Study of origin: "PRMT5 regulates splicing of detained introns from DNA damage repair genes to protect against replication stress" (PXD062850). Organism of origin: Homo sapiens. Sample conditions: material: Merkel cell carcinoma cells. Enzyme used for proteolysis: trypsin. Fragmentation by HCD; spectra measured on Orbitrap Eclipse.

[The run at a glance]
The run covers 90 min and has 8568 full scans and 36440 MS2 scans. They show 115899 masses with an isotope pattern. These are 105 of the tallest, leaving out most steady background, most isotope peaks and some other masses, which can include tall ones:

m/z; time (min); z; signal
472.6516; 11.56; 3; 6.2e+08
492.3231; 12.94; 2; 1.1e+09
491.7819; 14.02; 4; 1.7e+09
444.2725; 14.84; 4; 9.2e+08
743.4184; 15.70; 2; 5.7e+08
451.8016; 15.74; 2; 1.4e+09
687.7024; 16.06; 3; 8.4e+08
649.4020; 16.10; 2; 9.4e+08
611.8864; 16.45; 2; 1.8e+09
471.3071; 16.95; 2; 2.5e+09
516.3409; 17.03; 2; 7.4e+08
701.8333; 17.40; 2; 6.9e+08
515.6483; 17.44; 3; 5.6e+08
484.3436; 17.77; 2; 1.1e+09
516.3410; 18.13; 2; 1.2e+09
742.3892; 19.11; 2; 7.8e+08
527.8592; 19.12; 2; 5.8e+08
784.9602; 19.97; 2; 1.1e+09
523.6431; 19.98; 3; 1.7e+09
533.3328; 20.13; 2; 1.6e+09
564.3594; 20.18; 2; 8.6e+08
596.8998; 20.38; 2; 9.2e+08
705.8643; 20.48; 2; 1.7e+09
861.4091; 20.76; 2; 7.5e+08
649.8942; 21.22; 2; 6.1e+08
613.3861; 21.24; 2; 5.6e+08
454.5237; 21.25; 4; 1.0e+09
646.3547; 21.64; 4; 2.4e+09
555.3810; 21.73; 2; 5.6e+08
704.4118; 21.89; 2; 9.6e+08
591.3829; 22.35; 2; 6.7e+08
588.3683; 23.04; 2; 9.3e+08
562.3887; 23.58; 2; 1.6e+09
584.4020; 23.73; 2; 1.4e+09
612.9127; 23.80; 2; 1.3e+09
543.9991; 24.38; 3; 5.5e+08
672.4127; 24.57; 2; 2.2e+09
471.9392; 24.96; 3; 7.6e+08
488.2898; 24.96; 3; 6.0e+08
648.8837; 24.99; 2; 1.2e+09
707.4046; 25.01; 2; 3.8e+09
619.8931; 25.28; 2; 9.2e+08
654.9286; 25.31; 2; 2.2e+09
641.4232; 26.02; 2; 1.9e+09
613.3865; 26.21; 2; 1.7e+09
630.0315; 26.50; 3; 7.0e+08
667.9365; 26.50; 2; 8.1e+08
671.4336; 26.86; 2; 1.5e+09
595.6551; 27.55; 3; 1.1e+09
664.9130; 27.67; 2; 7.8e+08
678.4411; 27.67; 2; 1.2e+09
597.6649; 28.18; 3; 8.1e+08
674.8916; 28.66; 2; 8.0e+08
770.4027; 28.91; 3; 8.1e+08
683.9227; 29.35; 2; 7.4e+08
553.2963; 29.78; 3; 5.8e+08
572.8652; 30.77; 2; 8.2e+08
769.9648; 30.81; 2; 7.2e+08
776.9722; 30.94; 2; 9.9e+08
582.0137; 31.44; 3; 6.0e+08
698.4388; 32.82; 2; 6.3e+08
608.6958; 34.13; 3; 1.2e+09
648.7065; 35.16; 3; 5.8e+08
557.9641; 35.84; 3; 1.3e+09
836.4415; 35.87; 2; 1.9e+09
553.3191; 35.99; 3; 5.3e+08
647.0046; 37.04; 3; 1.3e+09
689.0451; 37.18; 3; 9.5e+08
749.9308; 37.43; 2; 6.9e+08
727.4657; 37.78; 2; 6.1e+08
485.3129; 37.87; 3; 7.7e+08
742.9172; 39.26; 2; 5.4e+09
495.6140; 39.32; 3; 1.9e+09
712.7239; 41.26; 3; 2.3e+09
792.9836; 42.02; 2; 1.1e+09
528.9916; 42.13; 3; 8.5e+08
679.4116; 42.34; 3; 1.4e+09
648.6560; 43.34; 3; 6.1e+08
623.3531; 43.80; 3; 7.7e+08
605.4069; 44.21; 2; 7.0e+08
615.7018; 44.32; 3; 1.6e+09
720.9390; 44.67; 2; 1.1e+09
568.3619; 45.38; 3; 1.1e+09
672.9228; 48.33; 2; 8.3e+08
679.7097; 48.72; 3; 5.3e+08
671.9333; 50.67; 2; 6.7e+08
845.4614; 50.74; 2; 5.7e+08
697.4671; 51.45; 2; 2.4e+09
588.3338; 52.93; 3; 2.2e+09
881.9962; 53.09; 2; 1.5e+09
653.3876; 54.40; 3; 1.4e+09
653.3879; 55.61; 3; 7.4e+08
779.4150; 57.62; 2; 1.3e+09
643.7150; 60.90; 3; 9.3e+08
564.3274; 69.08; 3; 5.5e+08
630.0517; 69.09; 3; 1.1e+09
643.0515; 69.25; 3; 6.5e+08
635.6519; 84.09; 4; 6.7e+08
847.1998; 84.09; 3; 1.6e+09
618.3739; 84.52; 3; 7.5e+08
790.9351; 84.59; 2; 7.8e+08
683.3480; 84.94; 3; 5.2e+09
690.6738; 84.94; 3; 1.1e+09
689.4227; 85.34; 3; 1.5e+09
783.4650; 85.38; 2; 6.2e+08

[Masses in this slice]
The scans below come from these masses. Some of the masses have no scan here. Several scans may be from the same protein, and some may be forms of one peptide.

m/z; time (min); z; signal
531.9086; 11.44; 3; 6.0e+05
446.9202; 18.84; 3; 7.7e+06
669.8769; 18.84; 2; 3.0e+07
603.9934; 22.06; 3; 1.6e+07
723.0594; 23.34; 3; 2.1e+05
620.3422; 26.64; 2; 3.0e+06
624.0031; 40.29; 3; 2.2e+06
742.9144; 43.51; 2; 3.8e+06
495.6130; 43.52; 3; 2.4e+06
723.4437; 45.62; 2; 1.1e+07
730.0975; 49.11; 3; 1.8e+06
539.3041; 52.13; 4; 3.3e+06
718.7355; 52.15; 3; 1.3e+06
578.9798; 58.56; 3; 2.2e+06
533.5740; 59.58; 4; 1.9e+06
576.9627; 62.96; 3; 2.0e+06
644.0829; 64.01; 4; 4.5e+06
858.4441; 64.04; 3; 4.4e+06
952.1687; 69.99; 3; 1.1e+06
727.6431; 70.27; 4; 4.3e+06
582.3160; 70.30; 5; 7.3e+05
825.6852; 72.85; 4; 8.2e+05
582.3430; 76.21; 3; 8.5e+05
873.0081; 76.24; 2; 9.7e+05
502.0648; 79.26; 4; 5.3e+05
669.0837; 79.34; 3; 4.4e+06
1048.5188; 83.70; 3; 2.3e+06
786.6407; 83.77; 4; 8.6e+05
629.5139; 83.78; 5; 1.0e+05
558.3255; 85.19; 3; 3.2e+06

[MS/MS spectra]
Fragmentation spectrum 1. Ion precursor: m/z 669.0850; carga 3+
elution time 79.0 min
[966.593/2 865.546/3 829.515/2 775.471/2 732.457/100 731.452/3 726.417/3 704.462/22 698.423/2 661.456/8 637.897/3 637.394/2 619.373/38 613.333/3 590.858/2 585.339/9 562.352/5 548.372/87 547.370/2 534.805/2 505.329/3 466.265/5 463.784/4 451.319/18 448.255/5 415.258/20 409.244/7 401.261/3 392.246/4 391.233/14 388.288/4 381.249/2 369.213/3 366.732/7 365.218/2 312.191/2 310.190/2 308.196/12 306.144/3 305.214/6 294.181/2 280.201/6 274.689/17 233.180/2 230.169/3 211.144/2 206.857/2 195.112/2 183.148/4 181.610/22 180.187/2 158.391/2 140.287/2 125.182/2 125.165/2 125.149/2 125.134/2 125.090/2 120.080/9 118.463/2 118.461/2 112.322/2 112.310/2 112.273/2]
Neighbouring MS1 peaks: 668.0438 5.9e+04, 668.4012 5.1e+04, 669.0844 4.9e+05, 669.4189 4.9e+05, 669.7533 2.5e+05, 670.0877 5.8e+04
Interpreted peaks: 451.32 is y1, 548.37 is y2, 274.69 is y2²⁺, 661.46 is y3, 865.55 is y5, 966.59 is y6, 637.39 is y9²⁺, 392.25 is b1, 505.33 is b2, 562.35 is b3, 619.37 is b4, 732.46 is b5, 829.52 is b6, 704.46 is a5, 183.15 is int. LP-CO, 195.11 is int. PP, 211.14 is int. LP, 294.18 is int. PLT-H2O, 306.14 is int. TGF, 308.20 is int. LPP, 312.19 is int. PLT, 365.22 is int. GLPP, 369.21 is int. PLTG, 409.24 is int. PPLT, 466.27 is int. PPLTG, 613.33 is int. PPLTGF, 120.08 is imm. F, 305.21 is intact tag, 637.90 is y9²⁺ isotope
Match: (+304.21)-SLGGLPPLTGFLPK(+304.21)
ID confidence: confident, 99%
Also possible: none
Source protein: NADH-ubiquinone oxidoreductase chain 2 (MT-ND2, P03891)

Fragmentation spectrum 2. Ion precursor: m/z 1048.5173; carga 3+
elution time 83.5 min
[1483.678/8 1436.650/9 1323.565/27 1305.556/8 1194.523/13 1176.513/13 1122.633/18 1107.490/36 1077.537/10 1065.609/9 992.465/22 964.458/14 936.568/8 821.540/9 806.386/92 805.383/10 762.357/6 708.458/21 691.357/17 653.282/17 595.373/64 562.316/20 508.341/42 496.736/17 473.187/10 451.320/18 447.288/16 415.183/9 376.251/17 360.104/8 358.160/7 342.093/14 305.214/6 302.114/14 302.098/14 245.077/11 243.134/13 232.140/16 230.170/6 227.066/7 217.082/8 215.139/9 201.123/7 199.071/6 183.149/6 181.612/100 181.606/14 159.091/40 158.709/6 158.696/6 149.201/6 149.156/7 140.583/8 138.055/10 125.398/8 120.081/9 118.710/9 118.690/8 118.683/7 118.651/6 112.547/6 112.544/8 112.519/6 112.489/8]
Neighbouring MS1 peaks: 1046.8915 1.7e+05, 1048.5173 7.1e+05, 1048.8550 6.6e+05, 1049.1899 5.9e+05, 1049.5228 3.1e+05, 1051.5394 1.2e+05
Interpreted peaks: 451.32 is y1, 508.34 is y2, 595.37 is y3, 708.46 is y4, 821.54 is y5, 936.57 is y6, 1065.61 is y7, 1122.63 is y8, 376.25 is b1, 447.29 is b2, 562.32 is b3, 691.36 is b4, 806.39 is b5, 992.47 is b6, 1107.49 is b7, 1194.52 is b8, 1323.57 is b9, 1436.65 is b10, 1176.51 is b8-H2O, 1305.56 is b9-H2O, 199.07 is int. SE-H2O, 201.12 is int. LS, 215.14 is int. EL-CO, 217.08 is int. SE, 227.07 is int. DE-H2O, 243.13 is int. EL, 245.08 is int. DE, 302.10 is int. GED, 302.11 is int. DW, 342.09 is int. DED-H2O, 358.16 is int. LED, 360.10 is int. DED, 415.18 is int. LGED, 473.19 is int. LEDD, 159.09 is imm. W, 305.21 is intact tag
Match: (+304.21)-AADEDWDSELEDDLLGEDLLSGK(+304.21)
ID confidence: confident, 99%
Also possible: none
Source protein: RNA-binding protein 33 (RBM33, Q96EV2)

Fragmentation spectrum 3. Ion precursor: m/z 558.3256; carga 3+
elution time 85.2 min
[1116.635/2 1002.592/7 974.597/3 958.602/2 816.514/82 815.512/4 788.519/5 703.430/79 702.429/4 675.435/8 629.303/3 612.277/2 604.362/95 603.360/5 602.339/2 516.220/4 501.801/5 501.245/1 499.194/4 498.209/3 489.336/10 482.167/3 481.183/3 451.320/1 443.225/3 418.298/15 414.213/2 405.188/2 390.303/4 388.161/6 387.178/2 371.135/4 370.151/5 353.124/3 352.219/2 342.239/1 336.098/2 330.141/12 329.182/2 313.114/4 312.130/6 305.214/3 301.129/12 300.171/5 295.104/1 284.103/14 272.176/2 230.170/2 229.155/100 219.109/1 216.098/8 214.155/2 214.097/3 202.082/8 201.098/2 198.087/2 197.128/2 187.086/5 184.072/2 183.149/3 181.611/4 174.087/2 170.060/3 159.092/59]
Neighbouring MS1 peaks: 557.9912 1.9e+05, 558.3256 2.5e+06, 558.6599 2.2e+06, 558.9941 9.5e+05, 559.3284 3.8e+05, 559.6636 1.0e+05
Interpreted peaks: 229.16 is y2, 342.24 is y3, 418.30 is b1, 489.34 is b2, 604.36 is b3, 703.43 is b4, 816.51 is b5, 1002.59 is b6, 1116.64 is b7, 390.30 is a1, 675.44 is a4, 788.52 is a5, 974.60 is a6, 174.09 is int. NS-CO, 184.07 is int. NS-H2O, 198.09 is int. SQ-H2O, 202.08 is int. NS, 216.10 is int. SQ, 272.18 is int. LW-CO, 300.17 is int. LW, 301.13 is int. WN, 312.13 is int. NSQ-H2O, 329.18 is int. SQI, 330.14 is int. NSQ, 370.15 is int. WNS-H2O, 388.16 is int. WNS, 414.21 is int. LWN, 443.23 is int. NSQI, 501.25 is int. LWNS, 516.22 is int. WNSQ, 159.09 is imm. W, 305.21 is intact tag
Match: (+304.21)-LADVLWNSQIPL
ID confidence: confident, 99%
Also possible: none
Source protein: NEDD8-activating enzyme E1 regulatory subunit (NAE1, Q13564)

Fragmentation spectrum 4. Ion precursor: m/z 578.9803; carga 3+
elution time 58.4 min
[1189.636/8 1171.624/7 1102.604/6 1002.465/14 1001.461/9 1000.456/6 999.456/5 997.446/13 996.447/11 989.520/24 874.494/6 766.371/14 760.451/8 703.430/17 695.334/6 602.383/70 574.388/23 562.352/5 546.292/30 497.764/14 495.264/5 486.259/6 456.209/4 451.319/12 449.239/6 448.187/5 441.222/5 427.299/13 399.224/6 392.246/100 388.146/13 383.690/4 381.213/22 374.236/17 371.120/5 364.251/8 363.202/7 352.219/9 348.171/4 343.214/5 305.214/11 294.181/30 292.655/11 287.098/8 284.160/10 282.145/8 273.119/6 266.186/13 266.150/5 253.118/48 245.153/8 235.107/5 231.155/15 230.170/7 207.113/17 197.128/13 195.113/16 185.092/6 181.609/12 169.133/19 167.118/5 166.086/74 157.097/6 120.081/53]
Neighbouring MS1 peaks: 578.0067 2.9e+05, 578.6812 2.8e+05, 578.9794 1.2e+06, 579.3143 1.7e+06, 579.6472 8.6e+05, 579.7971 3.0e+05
Interpreted peaks: 166.09 is y1, 253.12 is y2, 449.24 is y4, 546.29 is y5, 392.25 is b1, 602.38 is b3, 703.43 is b4, 760.45 is b5, 874.49 is b6, 989.52 is b7, 1102.60 is b8, 1189.64 is b9, 235.11 is y2-H2O, 1171.62 is b9-H2O, 364.25 is a1, 574.39 is a3, 157.10 is int. SP-CO, 167.12 is int. PP-CO, 169.13 is int. PV-CO, 185.09 is int. SP, 195.11 is int. PP, 197.13 is int. PV, 266.15 is int. PVS-H2O, 273.12 is int. TGN, 282.15 is int. SPP, 284.16 is int. PVS, 287.10 is int. GND, 294.18 is int. PPV, 381.21 is int. SPPV, 388.15 is int. TGND, 120.08 is imm. F, 305.21 is intact tag
Match: (+304.21)-SPITGNDLSPPVSF
ID confidence: confident, 99%
Also possible: none
Source protein: Glycine--tRNA ligase (GARS1, P41250)

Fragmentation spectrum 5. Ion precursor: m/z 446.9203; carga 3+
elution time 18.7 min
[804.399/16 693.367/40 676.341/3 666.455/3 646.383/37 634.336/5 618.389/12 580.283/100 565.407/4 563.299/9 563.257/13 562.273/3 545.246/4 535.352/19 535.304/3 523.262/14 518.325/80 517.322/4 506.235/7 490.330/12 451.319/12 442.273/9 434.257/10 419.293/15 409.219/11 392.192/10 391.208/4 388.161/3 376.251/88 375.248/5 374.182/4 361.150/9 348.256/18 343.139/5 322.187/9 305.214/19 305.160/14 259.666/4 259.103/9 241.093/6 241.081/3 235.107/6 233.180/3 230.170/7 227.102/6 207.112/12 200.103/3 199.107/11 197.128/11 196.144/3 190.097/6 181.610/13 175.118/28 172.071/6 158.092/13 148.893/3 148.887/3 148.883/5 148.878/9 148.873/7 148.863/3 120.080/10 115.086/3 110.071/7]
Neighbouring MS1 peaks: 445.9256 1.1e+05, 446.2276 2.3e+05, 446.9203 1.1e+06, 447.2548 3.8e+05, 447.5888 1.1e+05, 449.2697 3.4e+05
Interpreted peaks: 175.12 is y1, 322.19 is y2, 409.22 is y3, 523.26 is y4, 580.28 is y5, 693.37 is y6, 376.25 is b1, 518.33 is b3, 646.38 is b4, 158.09 is y1-NH3, 305.16 is y2-NH3, 391.21 is y3-H2O, 392.19 is y3-NH3, 506.24 is y4-NH3, 562.27 is y5-H2O, 563.26 is y5-NH3, 676.34 is y6-NH3, 804.40 is y7-NH3, 348.26 is a1, 419.29 is a2, 490.33 is a3, 618.39 is a4, 172.07 is int. GN, 200.10 is int. AQ, 207.11 is int. SF-CO, 235.11 is int. SF, 241.09 is int. GNS-H2O, 259.10 is int. GNS, 120.08 is imm. F, 305.21 is intact tag
Match: (+304.21)-AAAQIGNSFR
ID confidence: confident, 99%
Also possible: none
Source protein: Glycine--tRNA ligase (GARS1, P41250)

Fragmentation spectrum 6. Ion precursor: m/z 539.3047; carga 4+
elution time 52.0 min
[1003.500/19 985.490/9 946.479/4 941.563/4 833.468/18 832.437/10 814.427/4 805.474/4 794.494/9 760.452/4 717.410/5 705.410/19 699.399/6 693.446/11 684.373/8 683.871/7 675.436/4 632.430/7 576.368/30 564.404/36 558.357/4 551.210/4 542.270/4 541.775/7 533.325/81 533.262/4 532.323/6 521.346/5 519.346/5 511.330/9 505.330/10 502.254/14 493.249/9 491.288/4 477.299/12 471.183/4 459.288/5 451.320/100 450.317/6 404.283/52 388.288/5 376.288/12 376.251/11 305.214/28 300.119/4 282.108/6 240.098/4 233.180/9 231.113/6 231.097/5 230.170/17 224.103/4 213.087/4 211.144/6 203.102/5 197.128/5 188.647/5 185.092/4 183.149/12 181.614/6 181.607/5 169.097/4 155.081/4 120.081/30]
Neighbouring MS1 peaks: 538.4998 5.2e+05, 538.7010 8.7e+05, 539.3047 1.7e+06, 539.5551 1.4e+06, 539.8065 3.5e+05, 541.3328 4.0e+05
Interpreted peaks: 451.32 is y1, 564.40 is y2, 693.45 is y3, 794.49 is y4, 941.56 is y5, 404.28 is b1, 533.33 is b2, 717.41 is b4, 832.44 is b5, 946.48 is b6, 1003.50 is b7, 675.44 is y3-H2O, 699.40 is b4-H2O, 814.43 is b5-H2O, 985.49 is b7-H2O, 376.29 is a1, 505.33 is a2, 155.08 is int. GP, 183.15 is int. PL-CO, 185.09 is int. PS, 203.10 is int. TE-CO, 211.14 is int. PL, 213.09 is int. TE-H2O, 231.10 is int. TE, 282.11 is int. PSD-H2O, 300.12 is int. PSD, 471.18 is int. PSDNG, 120.08 is imm. F, 305.21 is intact tag
Match: (+304.21)-VEPSDNGPLFTELK(+304.21)
ID confidence: confident, 99%
Also possible: none
Source protein: Serine/threonine-protein kinase VRK1 (VRK1, Q99986)

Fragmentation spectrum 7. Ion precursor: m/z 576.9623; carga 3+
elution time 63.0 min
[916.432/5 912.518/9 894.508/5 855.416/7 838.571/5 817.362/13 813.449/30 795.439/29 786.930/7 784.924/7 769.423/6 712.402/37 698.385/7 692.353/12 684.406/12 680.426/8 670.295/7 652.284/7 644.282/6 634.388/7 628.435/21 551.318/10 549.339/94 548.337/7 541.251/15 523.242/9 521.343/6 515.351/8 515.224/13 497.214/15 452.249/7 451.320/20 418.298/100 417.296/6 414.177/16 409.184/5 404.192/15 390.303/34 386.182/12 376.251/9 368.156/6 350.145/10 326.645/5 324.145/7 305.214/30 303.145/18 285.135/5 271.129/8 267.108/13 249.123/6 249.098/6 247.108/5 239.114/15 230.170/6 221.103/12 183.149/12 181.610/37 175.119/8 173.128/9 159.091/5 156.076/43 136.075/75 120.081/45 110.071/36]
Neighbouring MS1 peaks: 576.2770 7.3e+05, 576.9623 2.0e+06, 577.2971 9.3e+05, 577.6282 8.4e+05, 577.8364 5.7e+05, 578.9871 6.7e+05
Interpreted peaks: 156.08 is y1, 303.15 is y2, 404.19 is y3, 541.25 is y4, 271.13 is y4²⁺, 670.30 is y5, 817.36 is y6, 409.18 is y6²⁺, 916.43 is y7, 418.30 is b1, 549.34 is b2, 712.40 is b3, 813.45 is b4, 912.52 is b5, 285.14 is y2-H2O, 386.18 is y3-H2O, 523.24 is y4-H2O, 652.28 is y5-H2O, 326.65 is y5-H2O²⁺, 795.44 is b4-H2O, 894.51 is b5-H2O, 390.30 is a1, 521.34 is a2, 684.41 is a3, 221.10 is int. HT-H2O, 239.11 is int. HT, 249.10 is int. EH-H2O, 249.12 is int. TF, 267.11 is int. EH, 350.15 is int. EHT-H2O, 368.16 is int. EHT, 414.18 is int. FEH, 515.22 is int. FEHT, 110.07 is imm. H, 120.08 is imm. F, 136.08 is imm. Y, 305.21 is intact tag
Match: (+304.21)-IMYTVFEHTFH
ID confidence: confident, 99%
Also possible: none
Source protein: Glycine--tRNA ligase (GARS1, P41250)

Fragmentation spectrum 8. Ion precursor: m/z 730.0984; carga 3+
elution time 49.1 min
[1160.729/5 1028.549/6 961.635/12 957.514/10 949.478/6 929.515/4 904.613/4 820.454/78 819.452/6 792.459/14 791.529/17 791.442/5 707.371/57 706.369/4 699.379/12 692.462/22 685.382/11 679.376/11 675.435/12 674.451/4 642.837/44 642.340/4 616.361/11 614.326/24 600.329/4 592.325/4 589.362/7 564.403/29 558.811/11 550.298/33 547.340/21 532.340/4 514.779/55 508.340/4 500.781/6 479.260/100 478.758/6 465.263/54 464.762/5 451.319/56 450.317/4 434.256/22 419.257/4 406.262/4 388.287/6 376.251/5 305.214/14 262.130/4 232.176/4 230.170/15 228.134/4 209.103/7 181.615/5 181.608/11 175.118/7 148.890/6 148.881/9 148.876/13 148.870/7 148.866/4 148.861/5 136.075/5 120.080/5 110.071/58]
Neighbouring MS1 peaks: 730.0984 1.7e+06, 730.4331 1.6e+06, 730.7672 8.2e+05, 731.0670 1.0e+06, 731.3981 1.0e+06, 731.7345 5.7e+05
Interpreted peaks: 451.32 is y1, 564.40 is y2, 692.46 is y3, 791.53 is y4, 904.61 is y5, 961.64 is y6, 1160.73 is y8, 434.26 is b1, 547.34 is b2, 707.37 is b3, 820.45 is b4, 957.51 is b5, 479.26 is b5²⁺, 1028.55 is b6, 514.78 is b6²⁺, 550.30 is b7²⁺, 614.33 is b8²⁺, 642.84 is b9²⁺, 699.38 is b10²⁺, 674.45 is y3-H2O, 675.44 is y3-NH3, 406.26 is a1, 679.38 is a3, 792.46 is a4, 929.52 is a5, 209.10 is int. HA, 228.13 is int. VQ, 110.07 is imm. H, 305.21 is intact tag
Match: (+304.21)-ELC(+57.02)LHAAQGLVQLK(+304.21)
ID confidence: confident, 99%
Also possible: none
Source protein: Polypeptide N-acetylgalactosaminyltransferase 3 (GALNT3, Q14435)

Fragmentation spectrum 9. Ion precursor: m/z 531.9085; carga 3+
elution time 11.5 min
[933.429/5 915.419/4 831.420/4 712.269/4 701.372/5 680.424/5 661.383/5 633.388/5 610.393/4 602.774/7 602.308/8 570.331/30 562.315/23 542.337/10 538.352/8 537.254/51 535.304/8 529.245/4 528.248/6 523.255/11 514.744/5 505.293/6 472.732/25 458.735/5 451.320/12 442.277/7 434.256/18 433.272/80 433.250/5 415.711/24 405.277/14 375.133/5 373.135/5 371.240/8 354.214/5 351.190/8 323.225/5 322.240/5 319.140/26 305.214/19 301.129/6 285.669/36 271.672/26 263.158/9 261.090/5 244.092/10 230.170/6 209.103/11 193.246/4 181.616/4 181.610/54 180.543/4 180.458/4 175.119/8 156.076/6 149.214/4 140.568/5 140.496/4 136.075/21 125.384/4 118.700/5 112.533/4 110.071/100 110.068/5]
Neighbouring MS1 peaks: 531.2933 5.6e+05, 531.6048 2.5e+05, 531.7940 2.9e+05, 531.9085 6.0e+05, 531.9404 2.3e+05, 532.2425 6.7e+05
Interpreted peaks: 319.14 is y2, 433.27 is b1, 570.33 is b2, 285.67 is b2²⁺, 701.37 is b3, 351.19 is b3²⁺, 415.71 is b4²⁺, 472.73 is b5²⁺, 537.25 is b6²⁺, 602.77 is b7²⁺, 301.13 is y2-H2O, 528.25 is b6-H2O²⁺, 405.28 is a1, 542.34 is a2, 209.10 is int. AH, 244.09 is int. EN, 261.09 is int. ME, 373.14 is int. ENE, 375.13 is int. MEN, 110.07 is imm. H, 136.08 is imm. Y, 305.21 is intact tag
Match: (+304.21)-QHMENEMAHY
ID confidence: confident, 99%
Also possible: none
Source protein: Glycine--tRNA ligase (GARS1, P41250)

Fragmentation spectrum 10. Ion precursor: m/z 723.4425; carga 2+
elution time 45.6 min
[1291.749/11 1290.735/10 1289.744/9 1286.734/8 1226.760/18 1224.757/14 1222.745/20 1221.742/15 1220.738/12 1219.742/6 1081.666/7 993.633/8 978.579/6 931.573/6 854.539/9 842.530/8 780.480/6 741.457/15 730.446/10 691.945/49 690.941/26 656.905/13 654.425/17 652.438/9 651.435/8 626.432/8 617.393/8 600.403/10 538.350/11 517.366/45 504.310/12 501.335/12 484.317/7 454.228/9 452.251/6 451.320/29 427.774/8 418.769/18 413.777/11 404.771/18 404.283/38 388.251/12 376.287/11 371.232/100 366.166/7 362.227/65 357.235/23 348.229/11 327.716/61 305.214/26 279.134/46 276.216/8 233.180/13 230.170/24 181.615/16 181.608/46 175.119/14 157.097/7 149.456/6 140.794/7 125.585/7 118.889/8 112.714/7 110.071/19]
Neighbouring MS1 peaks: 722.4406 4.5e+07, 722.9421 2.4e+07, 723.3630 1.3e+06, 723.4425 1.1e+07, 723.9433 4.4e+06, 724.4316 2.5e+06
Interpreted peaks: -
Match: none found

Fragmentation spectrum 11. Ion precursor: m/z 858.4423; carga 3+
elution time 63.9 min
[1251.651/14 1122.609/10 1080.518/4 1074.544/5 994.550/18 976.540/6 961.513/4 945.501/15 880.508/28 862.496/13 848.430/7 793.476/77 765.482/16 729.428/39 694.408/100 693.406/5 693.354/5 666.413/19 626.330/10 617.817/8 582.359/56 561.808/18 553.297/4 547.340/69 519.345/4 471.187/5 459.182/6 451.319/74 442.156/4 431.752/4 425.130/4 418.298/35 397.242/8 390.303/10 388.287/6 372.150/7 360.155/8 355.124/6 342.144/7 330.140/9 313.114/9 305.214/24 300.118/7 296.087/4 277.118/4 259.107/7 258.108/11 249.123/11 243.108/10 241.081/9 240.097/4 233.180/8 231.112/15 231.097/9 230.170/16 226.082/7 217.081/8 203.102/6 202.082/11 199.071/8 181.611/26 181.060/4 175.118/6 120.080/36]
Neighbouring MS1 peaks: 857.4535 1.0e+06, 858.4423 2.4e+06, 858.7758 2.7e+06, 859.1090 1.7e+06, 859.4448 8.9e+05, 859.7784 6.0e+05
Interpreted peaks: 451.32 is y1, 582.36 is y2, 729.43 is y3, 945.50 is y5, 1074.54 is y6, 418.30 is b1, 547.34 is b2, 694.41 is b3, 793.48 is b4, 880.51 is b5, 994.55 is b6, 1122.61 is b7, 1251.65 is b8, 862.50 is b5-H2O, 976.54 is b6-H2O, 390.30 is a1, 519.35 is a2, 666.41 is a3, 765.48 is a4, 199.07 is int. ES-H2O, 202.08 is int. SN, 203.10 is int. TE-CO, 217.08 is int. ES, 231.10 is int. TE, 231.11 is int. FT-H2O, 240.10 is int. QE-H2O, 243.11 is int. NQ, 249.12 is int. FT, 258.11 is int. QE, 259.11 is int. EF-H2O, 277.12 is int. EF, 330.14 is int. SNQ, 372.15 is int. NQE, 459.18 is int. SNQE, 120.08 is imm. F, 305.21 is intact tag
Match: (+304.21)-LEFVSNQEFTESEFMK(+304.21)
ID confidence: confident, 99%
Also possible: none
Source protein: RNA polymerase-associated protein RTF1 homolog (RTF1, Q92541)

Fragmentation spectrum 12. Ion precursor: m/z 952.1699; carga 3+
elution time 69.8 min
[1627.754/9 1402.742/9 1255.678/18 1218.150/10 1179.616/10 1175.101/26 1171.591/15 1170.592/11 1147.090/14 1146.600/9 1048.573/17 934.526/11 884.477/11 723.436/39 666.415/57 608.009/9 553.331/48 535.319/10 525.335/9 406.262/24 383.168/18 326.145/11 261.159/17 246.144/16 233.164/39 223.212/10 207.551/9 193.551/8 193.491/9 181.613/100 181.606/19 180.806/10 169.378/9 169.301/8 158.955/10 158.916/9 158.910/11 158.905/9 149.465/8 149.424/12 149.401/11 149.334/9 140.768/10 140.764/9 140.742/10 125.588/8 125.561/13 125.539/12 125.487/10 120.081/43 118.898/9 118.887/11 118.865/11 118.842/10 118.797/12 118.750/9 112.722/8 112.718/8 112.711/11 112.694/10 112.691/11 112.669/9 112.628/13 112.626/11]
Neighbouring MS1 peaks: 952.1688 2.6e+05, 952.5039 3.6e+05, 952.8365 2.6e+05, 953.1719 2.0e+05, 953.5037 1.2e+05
Interpreted peaks: 246.14 is y2, 406.26 is b1, 553.33 is b2, 666.42 is b3, 723.44 is b4, 934.53 is b7, 1048.57 is b8, 1179.62 is b9, 1146.60 is b19²⁺, 1175.10 is b20²⁺, 535.32 is b2-H2O, 525.34 is a2, 326.15 is int. PGGN, 120.08 is imm. F
Match: (+304.21)-TFIGPGGNMPGYLRPETAQGIFLN
ID confidence: probable, 90%
Also possible: none
Source protein: Glycine--tRNA ligase (GARS1, P41250)

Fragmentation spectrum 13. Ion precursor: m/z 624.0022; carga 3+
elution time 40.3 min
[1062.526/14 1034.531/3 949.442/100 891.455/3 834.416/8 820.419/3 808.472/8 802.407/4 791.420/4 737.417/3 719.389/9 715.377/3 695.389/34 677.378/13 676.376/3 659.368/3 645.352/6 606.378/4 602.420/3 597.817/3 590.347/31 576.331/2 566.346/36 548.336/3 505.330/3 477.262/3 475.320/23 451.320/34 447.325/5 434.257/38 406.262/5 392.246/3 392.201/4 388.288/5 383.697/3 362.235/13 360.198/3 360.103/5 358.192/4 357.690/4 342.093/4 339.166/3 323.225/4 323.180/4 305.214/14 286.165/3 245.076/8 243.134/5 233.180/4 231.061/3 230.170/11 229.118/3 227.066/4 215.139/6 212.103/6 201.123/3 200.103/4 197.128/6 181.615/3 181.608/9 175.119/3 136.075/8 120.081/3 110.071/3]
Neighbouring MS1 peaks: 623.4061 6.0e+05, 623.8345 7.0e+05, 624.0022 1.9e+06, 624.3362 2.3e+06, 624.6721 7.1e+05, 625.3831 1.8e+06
Interpreted peaks: 451.32 is y1, 566.35 is y2, 695.39 is y3, 808.47 is y4, 362.24 is b1, 475.32 is b2, 590.35 is b3, 719.39 is b4, 834.42 is b5, 949.44 is b6, 1062.53 is b7, 548.34 is y2-H2O, 677.38 is y3-H2O, 447.33 is a2, 1034.53 is a7, 201.12 is int. ID-CO, 215.14 is int. LE-CO, 227.07 is int. DE-H2O, 229.12 is int. ID, 231.06 is int. DD, 243.13 is int. LE, 245.08 is int. DE, 342.09 is int. DED-H2O, 360.10 is int. DED, 305.21 is intact tag
Match: (+304.21)-GIDEDDLLEDK(+304.21)
ID confidence: confident, 99%
Also possible: none
Source protein: Transcription initiation protein SPT3 homolog (SUPT3H, O75486)

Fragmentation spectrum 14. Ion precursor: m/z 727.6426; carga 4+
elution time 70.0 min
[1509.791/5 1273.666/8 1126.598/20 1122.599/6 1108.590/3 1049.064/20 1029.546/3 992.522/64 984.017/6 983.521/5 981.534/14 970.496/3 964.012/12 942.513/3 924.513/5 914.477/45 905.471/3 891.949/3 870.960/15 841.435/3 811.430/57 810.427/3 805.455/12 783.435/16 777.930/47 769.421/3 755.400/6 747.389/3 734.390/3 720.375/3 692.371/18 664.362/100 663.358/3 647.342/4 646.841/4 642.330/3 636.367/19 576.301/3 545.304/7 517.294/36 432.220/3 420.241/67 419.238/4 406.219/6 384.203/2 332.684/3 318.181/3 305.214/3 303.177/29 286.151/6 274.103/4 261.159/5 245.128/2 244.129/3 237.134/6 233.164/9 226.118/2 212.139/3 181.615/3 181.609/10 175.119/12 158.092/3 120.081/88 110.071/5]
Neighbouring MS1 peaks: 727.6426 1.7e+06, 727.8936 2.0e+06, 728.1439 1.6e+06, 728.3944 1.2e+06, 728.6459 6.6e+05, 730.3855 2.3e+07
Interpreted peaks: 175.12 is y1, 303.18 is y2, 432.22 is y3, 545.30 is y4, 692.37 is y5, 805.46 is y6, 942.51 is y7, 1029.55 is y8, 1126.60 is y9, 1273.67 is y10, 777.93 is y12²⁺, 870.96 is y14²⁺, 914.48 is y15²⁺, 964.01 is y16²⁺, 992.52 is y17²⁺, 1049.06 is y18²⁺, 1122.60 is y19²⁺, 420.24 is b1, 517.29 is b2, 664.36 is b3, 811.43 is b4, 924.51 is b5, 981.53 is b6, 983.52 is b15²⁺, 1108.59 is b17²⁺, 158.09 is y1-NH3, 286.15 is y2-NH3, 769.42 is y12-NH3²⁺, 905.47 is y15-H2O²⁺, 984.02 is y17-NH3²⁺, 636.37 is a3, 783.44 is a4, 226.12 is int. GVS-H2O, 233.16 is int. FL-CO, 244.13 is int. GVS, 245.13 is int. PF, 261.16 is int. FL, 274.10 is int. SGE, 318.18 is int. FLG, 110.07 is imm. H, 120.08 is imm. F, 305.21 is intact tag
Match: (+304.21)-DPFFLGVSGEPR(+28.03)FPSHLFLEQR
ID confidence: probable, 85%
Also possible: none
Source protein: RNA-binding protein 33 (RBM33, Q96EV2)

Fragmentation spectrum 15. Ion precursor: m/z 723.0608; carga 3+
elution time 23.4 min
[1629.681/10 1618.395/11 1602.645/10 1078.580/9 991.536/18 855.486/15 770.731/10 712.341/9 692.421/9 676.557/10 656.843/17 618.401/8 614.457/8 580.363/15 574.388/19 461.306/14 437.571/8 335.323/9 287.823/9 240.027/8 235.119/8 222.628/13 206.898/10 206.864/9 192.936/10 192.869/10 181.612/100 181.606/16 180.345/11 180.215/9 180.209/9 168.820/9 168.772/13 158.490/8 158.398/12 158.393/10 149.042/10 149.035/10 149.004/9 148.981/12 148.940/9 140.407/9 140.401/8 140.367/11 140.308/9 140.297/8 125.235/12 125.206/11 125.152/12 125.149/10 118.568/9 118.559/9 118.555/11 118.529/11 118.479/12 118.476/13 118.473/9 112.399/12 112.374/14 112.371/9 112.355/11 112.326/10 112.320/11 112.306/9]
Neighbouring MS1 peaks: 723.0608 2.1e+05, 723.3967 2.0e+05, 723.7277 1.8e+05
Interpreted peaks: 580.36 is y2, 855.49 is y4, 461.31 is b2, 574.39 is b3, 991.54 is b7, 656.84 is b10²⁺
Match: (+304.21)-GVLSSQDSPHFQEK(+304.21)
ID confidence: probable, 90%
Also possible: none
Source protein: Forkhead box protein O3B (FOXO3B, A0A2Z4LIS9) (or a close relative)

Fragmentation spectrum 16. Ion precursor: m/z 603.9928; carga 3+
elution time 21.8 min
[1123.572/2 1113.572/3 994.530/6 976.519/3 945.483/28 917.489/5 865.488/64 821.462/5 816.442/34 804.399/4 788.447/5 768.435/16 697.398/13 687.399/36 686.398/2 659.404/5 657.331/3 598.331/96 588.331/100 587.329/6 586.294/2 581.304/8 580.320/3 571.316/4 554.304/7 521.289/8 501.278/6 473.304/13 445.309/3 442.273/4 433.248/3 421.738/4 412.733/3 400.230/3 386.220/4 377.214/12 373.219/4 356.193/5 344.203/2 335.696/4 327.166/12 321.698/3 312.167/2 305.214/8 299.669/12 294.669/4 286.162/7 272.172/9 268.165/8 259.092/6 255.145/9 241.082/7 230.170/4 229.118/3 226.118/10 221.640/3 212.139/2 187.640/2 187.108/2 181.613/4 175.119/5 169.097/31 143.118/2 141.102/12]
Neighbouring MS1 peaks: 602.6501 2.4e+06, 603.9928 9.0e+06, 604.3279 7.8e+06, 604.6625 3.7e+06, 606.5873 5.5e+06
Interpreted peaks: 175.12 is y1, 272.17 is y2, 373.22 is y3, 501.28 is y4, 598.33 is y5, 299.67 is y5²⁺, 697.40 is y6, 768.44 is y7, 865.49 is y8, 433.25 is y8²⁺, 994.53 is y9, 1123.57 is y10, 473.30 is b2, 588.33 is b3, 687.40 is b4, 816.44 is b5, 945.48 is b6, 1113.57 is b8, 255.15 is y2-NH3, 356.19 is y3-NH3, 580.32 is y5-H2O, 581.30 is y5-NH3, 976.52 is y9-H2O, 445.31 is a2, 659.40 is a4, 788.45 is a5, 917.49 is a6, 141.10 is int. PA-CO, 169.10 is int. PA, 226.12 is int. PQ, 229.12 is int. VE, 241.08 is int. EE-H2O, 259.09 is int. EE, 268.17 is int. PAV, 327.17 is int. PQT, 305.21 is intact tag
Match: (+304.21)-PADVEEPAVPQTPR
ID confidence: confident, 99%
Also possible: none
Source protein: RNA-binding protein 33 (RBM33, Q96EV2)

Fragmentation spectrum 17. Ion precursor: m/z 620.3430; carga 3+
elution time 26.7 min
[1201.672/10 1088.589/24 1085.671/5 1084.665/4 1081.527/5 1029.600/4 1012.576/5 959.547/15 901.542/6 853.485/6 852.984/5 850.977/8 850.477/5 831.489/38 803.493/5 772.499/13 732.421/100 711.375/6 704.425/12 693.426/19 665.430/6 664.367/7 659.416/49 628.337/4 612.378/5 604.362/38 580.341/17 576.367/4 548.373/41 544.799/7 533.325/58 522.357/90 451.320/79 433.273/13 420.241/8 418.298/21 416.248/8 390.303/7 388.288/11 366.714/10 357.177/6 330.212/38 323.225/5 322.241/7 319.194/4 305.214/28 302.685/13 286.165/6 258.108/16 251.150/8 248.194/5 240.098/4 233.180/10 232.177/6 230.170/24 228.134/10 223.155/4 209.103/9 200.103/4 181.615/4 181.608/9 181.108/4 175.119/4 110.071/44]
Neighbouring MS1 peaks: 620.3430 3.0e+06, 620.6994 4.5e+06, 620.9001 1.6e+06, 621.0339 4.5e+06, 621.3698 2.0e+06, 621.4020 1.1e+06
Interpreted peaks: -
Match: no confident match
Some peaks fit a peptide that may have been co-isolated: (+304.21)-LDAQVQELHAK(+304.21) (3+), giving 451.32 is y1, 522.36 is y2, 533.33 is b2, 604.36 is b3, 659.42 is y3, 732.42 is b4, 772.50 is y4, 831.49 is b5, 901.54 is y5, 959.55 is b6, 1029.60 is y6, 1088.59 is b7, 1201.67 is b8

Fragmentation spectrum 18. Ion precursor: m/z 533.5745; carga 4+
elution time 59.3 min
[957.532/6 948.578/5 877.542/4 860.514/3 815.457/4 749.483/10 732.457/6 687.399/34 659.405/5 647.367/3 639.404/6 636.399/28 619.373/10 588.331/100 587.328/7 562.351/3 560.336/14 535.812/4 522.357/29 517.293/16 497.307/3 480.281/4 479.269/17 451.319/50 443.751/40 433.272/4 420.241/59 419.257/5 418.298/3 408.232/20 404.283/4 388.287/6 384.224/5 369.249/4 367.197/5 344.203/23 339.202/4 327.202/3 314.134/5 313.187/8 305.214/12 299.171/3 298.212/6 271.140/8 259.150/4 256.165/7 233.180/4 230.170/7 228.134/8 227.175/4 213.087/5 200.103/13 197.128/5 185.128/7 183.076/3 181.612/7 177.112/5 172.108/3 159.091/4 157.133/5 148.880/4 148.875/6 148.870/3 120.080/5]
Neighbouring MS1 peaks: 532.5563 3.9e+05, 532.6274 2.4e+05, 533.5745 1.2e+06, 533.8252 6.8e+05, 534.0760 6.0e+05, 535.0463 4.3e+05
Interpreted peaks: 451.32 is y1, 522.36 is y2, 636.40 is y3, 749.48 is y4, 877.54 is y5, 948.58 is y6, 420.24 is b1, 517.29 is b2, 588.33 is b3, 687.40 is b4, 815.46 is b5, 957.53 is b7, 619.37 is y3-NH3, 732.46 is y4-NH3, 860.51 is y5-NH3, 560.34 is a3, 659.41 is a4, 157.13 is int. AI-CO, 172.11 is int. QA-CO, 185.13 is int. AI, 200.10 is int. QA, 227.18 is int. IL, 228.13 is int. VQ, 256.17 is int. AAI, 271.14 is int. QAA, 298.21 is int. AIL, 299.17 is int. AVQ, 313.19 is int. LAQ, 369.25 is int. AAIL, 384.22 is int. QAAI, 305.21 is intact tag
Match: (+304.21)-DPAVQAAILAQLNAK(+304.21)
ID confidence: confident, 99%
Also possible: none
Source protein: RNA polymerase-associated protein RTF1 homolog (RTF1, Q92541)

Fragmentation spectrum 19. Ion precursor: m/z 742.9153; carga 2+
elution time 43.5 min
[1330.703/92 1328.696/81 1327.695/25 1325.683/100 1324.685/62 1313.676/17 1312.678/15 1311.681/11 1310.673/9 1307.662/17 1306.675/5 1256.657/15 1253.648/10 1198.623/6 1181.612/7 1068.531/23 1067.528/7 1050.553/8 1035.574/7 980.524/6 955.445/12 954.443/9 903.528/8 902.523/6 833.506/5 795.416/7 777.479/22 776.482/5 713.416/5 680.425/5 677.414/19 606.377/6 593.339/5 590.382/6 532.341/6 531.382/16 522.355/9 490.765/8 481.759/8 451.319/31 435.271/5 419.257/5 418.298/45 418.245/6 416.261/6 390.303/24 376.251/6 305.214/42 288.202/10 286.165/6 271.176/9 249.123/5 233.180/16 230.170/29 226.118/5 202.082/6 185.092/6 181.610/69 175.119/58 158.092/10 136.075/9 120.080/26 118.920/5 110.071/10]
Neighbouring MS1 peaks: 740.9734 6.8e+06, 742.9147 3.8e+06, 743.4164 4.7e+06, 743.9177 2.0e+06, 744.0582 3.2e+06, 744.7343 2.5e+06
Interpreted peaks: 175.12 is y1, 288.20 is y2, 435.27 is y3, 593.34 is y5, 954.44 is y8, 1067.53 is y9, 418.30 is b1, 531.38 is b2, 1050.55 is b7, 158.09 is y1-NH3, 271.18 is y2-NH3, 418.25 is y3-NH3, 390.30 is a1, 120.08 is imm. F, 305.21 is intact tag
Match: (+304.21)-LLC(+57.02)SNSAFLR
ID confidence: confident, 99%
Also possible: none
Source protein: NEDD8-activating enzyme E1 regulatory subunit (NAE1, Q13564)

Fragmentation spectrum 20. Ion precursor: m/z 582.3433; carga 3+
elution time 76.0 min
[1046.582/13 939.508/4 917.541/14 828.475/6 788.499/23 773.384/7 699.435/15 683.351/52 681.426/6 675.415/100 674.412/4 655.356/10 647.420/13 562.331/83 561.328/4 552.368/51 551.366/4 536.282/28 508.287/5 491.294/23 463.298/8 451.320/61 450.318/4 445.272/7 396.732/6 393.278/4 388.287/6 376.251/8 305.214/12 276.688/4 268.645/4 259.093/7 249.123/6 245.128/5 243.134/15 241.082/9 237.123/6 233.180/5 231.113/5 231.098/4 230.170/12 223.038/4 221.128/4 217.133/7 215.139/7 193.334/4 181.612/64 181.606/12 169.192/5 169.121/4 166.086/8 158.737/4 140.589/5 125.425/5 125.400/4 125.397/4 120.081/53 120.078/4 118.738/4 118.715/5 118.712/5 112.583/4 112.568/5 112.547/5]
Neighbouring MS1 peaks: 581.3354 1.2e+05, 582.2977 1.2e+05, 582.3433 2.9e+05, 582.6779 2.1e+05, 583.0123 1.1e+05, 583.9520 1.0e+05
Interpreted peaks: 451.32 is y1, 552.37 is y2, 276.69 is y2²⁺, 699.44 is y3, 828.48 is y4, 491.29 is b1, 562.33 is b2, 675.42 is b3, 788.50 is b4, 917.54 is b5, 1046.58 is b6, 681.43 is y3-H2O, 939.51 is y5-H2O, 463.30 is a1, 647.42 is a3, 215.14 is int. IE-CO, 221.13 is int. FT-CO, 231.10 is int. EE-CO, 231.11 is int. FT-H2O, 241.08 is int. EE-H2O, 243.13 is int. IE, 249.12 is int. FT, 259.09 is int. EE, 120.08 is imm. F, 305.21 is intact tag
Match: (+304.21)-WAIIEEFTK(+304.21)
ID confidence: confident, 99%
Also possible: none
Source protein: NADH-ubiquinone oxidoreductase chain 2 (MT-ND2, P03891)

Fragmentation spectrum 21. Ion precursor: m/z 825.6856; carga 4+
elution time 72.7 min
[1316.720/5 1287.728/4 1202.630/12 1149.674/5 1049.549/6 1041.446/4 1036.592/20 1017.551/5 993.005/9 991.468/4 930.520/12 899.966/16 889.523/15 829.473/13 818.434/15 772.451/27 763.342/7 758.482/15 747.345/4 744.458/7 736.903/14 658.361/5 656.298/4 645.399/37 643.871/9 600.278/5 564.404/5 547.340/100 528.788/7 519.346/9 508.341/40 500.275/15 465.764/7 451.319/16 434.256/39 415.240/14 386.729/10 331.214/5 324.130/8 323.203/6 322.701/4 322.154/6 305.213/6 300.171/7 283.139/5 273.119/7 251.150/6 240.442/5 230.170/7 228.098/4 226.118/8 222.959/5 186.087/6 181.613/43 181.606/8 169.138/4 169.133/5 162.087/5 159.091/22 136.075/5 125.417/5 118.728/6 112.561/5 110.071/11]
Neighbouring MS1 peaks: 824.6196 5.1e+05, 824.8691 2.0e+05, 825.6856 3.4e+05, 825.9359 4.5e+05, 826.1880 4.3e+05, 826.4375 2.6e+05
Interpreted peaks: 451.32 is y1, 508.34 is y2, 645.40 is y3, 323.20 is y3²⁺, 758.48 is y4, 889.52 is y5, 1036.59 is y6, 1149.67 is y7, 643.87 is y8²⁺, 736.90 is y10²⁺, 818.43 is y11²⁺, 899.97 is y12²⁺, 993.01 is y13²⁺, 1049.55 is y14²⁺, 434.26 is b1, 547.34 is b2, 772.45 is b4, 829.47 is b5, 930.52 is b6, 1017.55 is b7, 1202.63 is b9, 519.35 is a2, 744.46 is a4, 186.09 is int. QG, 226.12 is int. PQ, 251.15 is int. HL, 273.12 is int. SGQ, 283.14 is int. PQG, 300.17 is int. LW, 324.13 is int. GEH, 110.07 is imm. H, 136.08 is imm. Y, 159.09 is imm. W, 305.21 is intact tag
Match: (+304.21)-ELPQGTSGQLWYYGEHLFMLHGK(+304.21)
ID confidence: confident, 99%
Also possible: none
Source protein: Nucleolar protein 11 (NOL11, Q9H8H0)

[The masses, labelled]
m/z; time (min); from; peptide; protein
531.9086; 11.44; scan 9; (+304.21)-QHMENEMAHY; GARS1
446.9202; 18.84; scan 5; (+304.21)-AAAQIGNSFR; GARS1
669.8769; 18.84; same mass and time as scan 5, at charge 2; (+304.21)-AAAQIGNSFR; GARS1
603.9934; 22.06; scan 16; (+304.21)-PADVEEPAVPQTPR; RBM33
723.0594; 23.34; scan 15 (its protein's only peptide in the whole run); (+304.21)-GVLSSQDSPHFQEK(+304.21); FOXO3B (or a close relative) (rests on one peptide)
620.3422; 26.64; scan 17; no label; -
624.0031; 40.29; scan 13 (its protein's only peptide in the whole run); (+304.21)-GIDEDDLLEDK(+304.21); SUPT3H (rests on one peptide)
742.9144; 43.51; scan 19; (+304.21)-LLC(+57.02)SNSAFLR; NAE1
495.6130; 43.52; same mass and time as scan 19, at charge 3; (+304.21)-LLC(+57.02)SNSAFLR; NAE1
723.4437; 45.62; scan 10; no label; -
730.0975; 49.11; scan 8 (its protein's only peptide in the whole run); (+304.21)-ELC(+57.02)LHAAQGLVQLK(+304.21); GALNT3 (rests on one peptide)
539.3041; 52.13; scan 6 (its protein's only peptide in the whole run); (+304.21)-VEPSDNGPLFTELK(+304.21); VRK1 (rests on one peptide)
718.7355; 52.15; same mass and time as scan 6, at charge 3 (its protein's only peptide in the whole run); (+304.21)-VEPSDNGPLFTELK(+304.21); VRK1 (rests on one peptide)
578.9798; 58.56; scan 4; (+304.21)-SPITGNDLSPPVSF; GARS1
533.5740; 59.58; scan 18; (+304.21)-DPAVQAAILAQLNAK(+304.21); RTF1
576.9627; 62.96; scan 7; (+304.21)-IMYTVFEHTFH; GARS1
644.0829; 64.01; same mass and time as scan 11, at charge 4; (+304.21)-LEFVSNQEFTESEFMK(+304.21); RTF1
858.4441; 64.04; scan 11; (+304.21)-LEFVSNQEFTESEFMK(+304.21); RTF1
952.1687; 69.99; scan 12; (+304.21)-TFIGPGGNMPGYLRPETAQGIFLN; GARS1
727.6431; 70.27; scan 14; (+304.21)-DPFFLGVSGEPR(+28.03)FPSHLFLEQR; RBM33
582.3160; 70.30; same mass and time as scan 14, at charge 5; (+304.21)-DPFFLGVSGEPR(+28.03)FPSHLFLEQR; RBM33
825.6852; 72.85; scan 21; (+304.21)-ELPQGTSGQLWYYGEHLFMLHGK(+304.21); NOL11
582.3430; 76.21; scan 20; (+304.21)-WAIIEEFTK(+304.21); MT-ND2
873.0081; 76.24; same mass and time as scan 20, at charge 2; (+304.21)-WAIIEEFTK(+304.21); MT-ND2
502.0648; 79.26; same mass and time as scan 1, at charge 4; (+304.21)-SLGGLPPLTGFLPK(+304.21); MT-ND2
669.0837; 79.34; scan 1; (+304.21)-SLGGLPPLTGFLPK(+304.21); MT-ND2
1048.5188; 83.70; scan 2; (+304.21)-AADEDWDSELEDDLLGEDLLSGK(+304.21); RBM33
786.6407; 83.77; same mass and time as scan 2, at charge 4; (+304.21)-AADEDWDSELEDDLLGEDLLSGK(+304.21); RBM33
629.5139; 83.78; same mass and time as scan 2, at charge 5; (+304.21)-AADEDWDSELEDDLLGEDLLSGK(+304.21); RBM33
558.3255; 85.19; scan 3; (+304.21)-LADVLWNSQIPL; NAE1

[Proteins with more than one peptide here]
- Scans 1 and 20: 2 peptides of NADH-ubiquinone oxidoreductase chain 2 (MT-ND2, P03891). These scans cover residues 250-272 of its 347 residues.
- Scans 2, 14 and 16: 3 peptides of RNA-binding protein 33 (RBM33, Q96EV2). These scans cover residues 34-56, 459-480 and 935-948 of its 1170 residues.
- Scans 3 and 19: 2 peptides of NEDD8-activating enzyme E1 regulatory subunit (NAE1, Q13564). These scans cover residues 139-150 and 382-391 of its 534 residues.
- Scans 4, 5, 7, 9 and 12: 5 peptides of Glycine--tRNA ligase (GARS1, P41250). These scans cover residues 265-278, 284-307, 322-331, 431-440 and 584-594 of its 739 residues.
- Scans 11 and 18: 2 peptides of RNA polymerase-associated protein RTF1 homolog (RTF1, Q92541). These scans cover residues 439-454 and 609-623 of its 710 residues.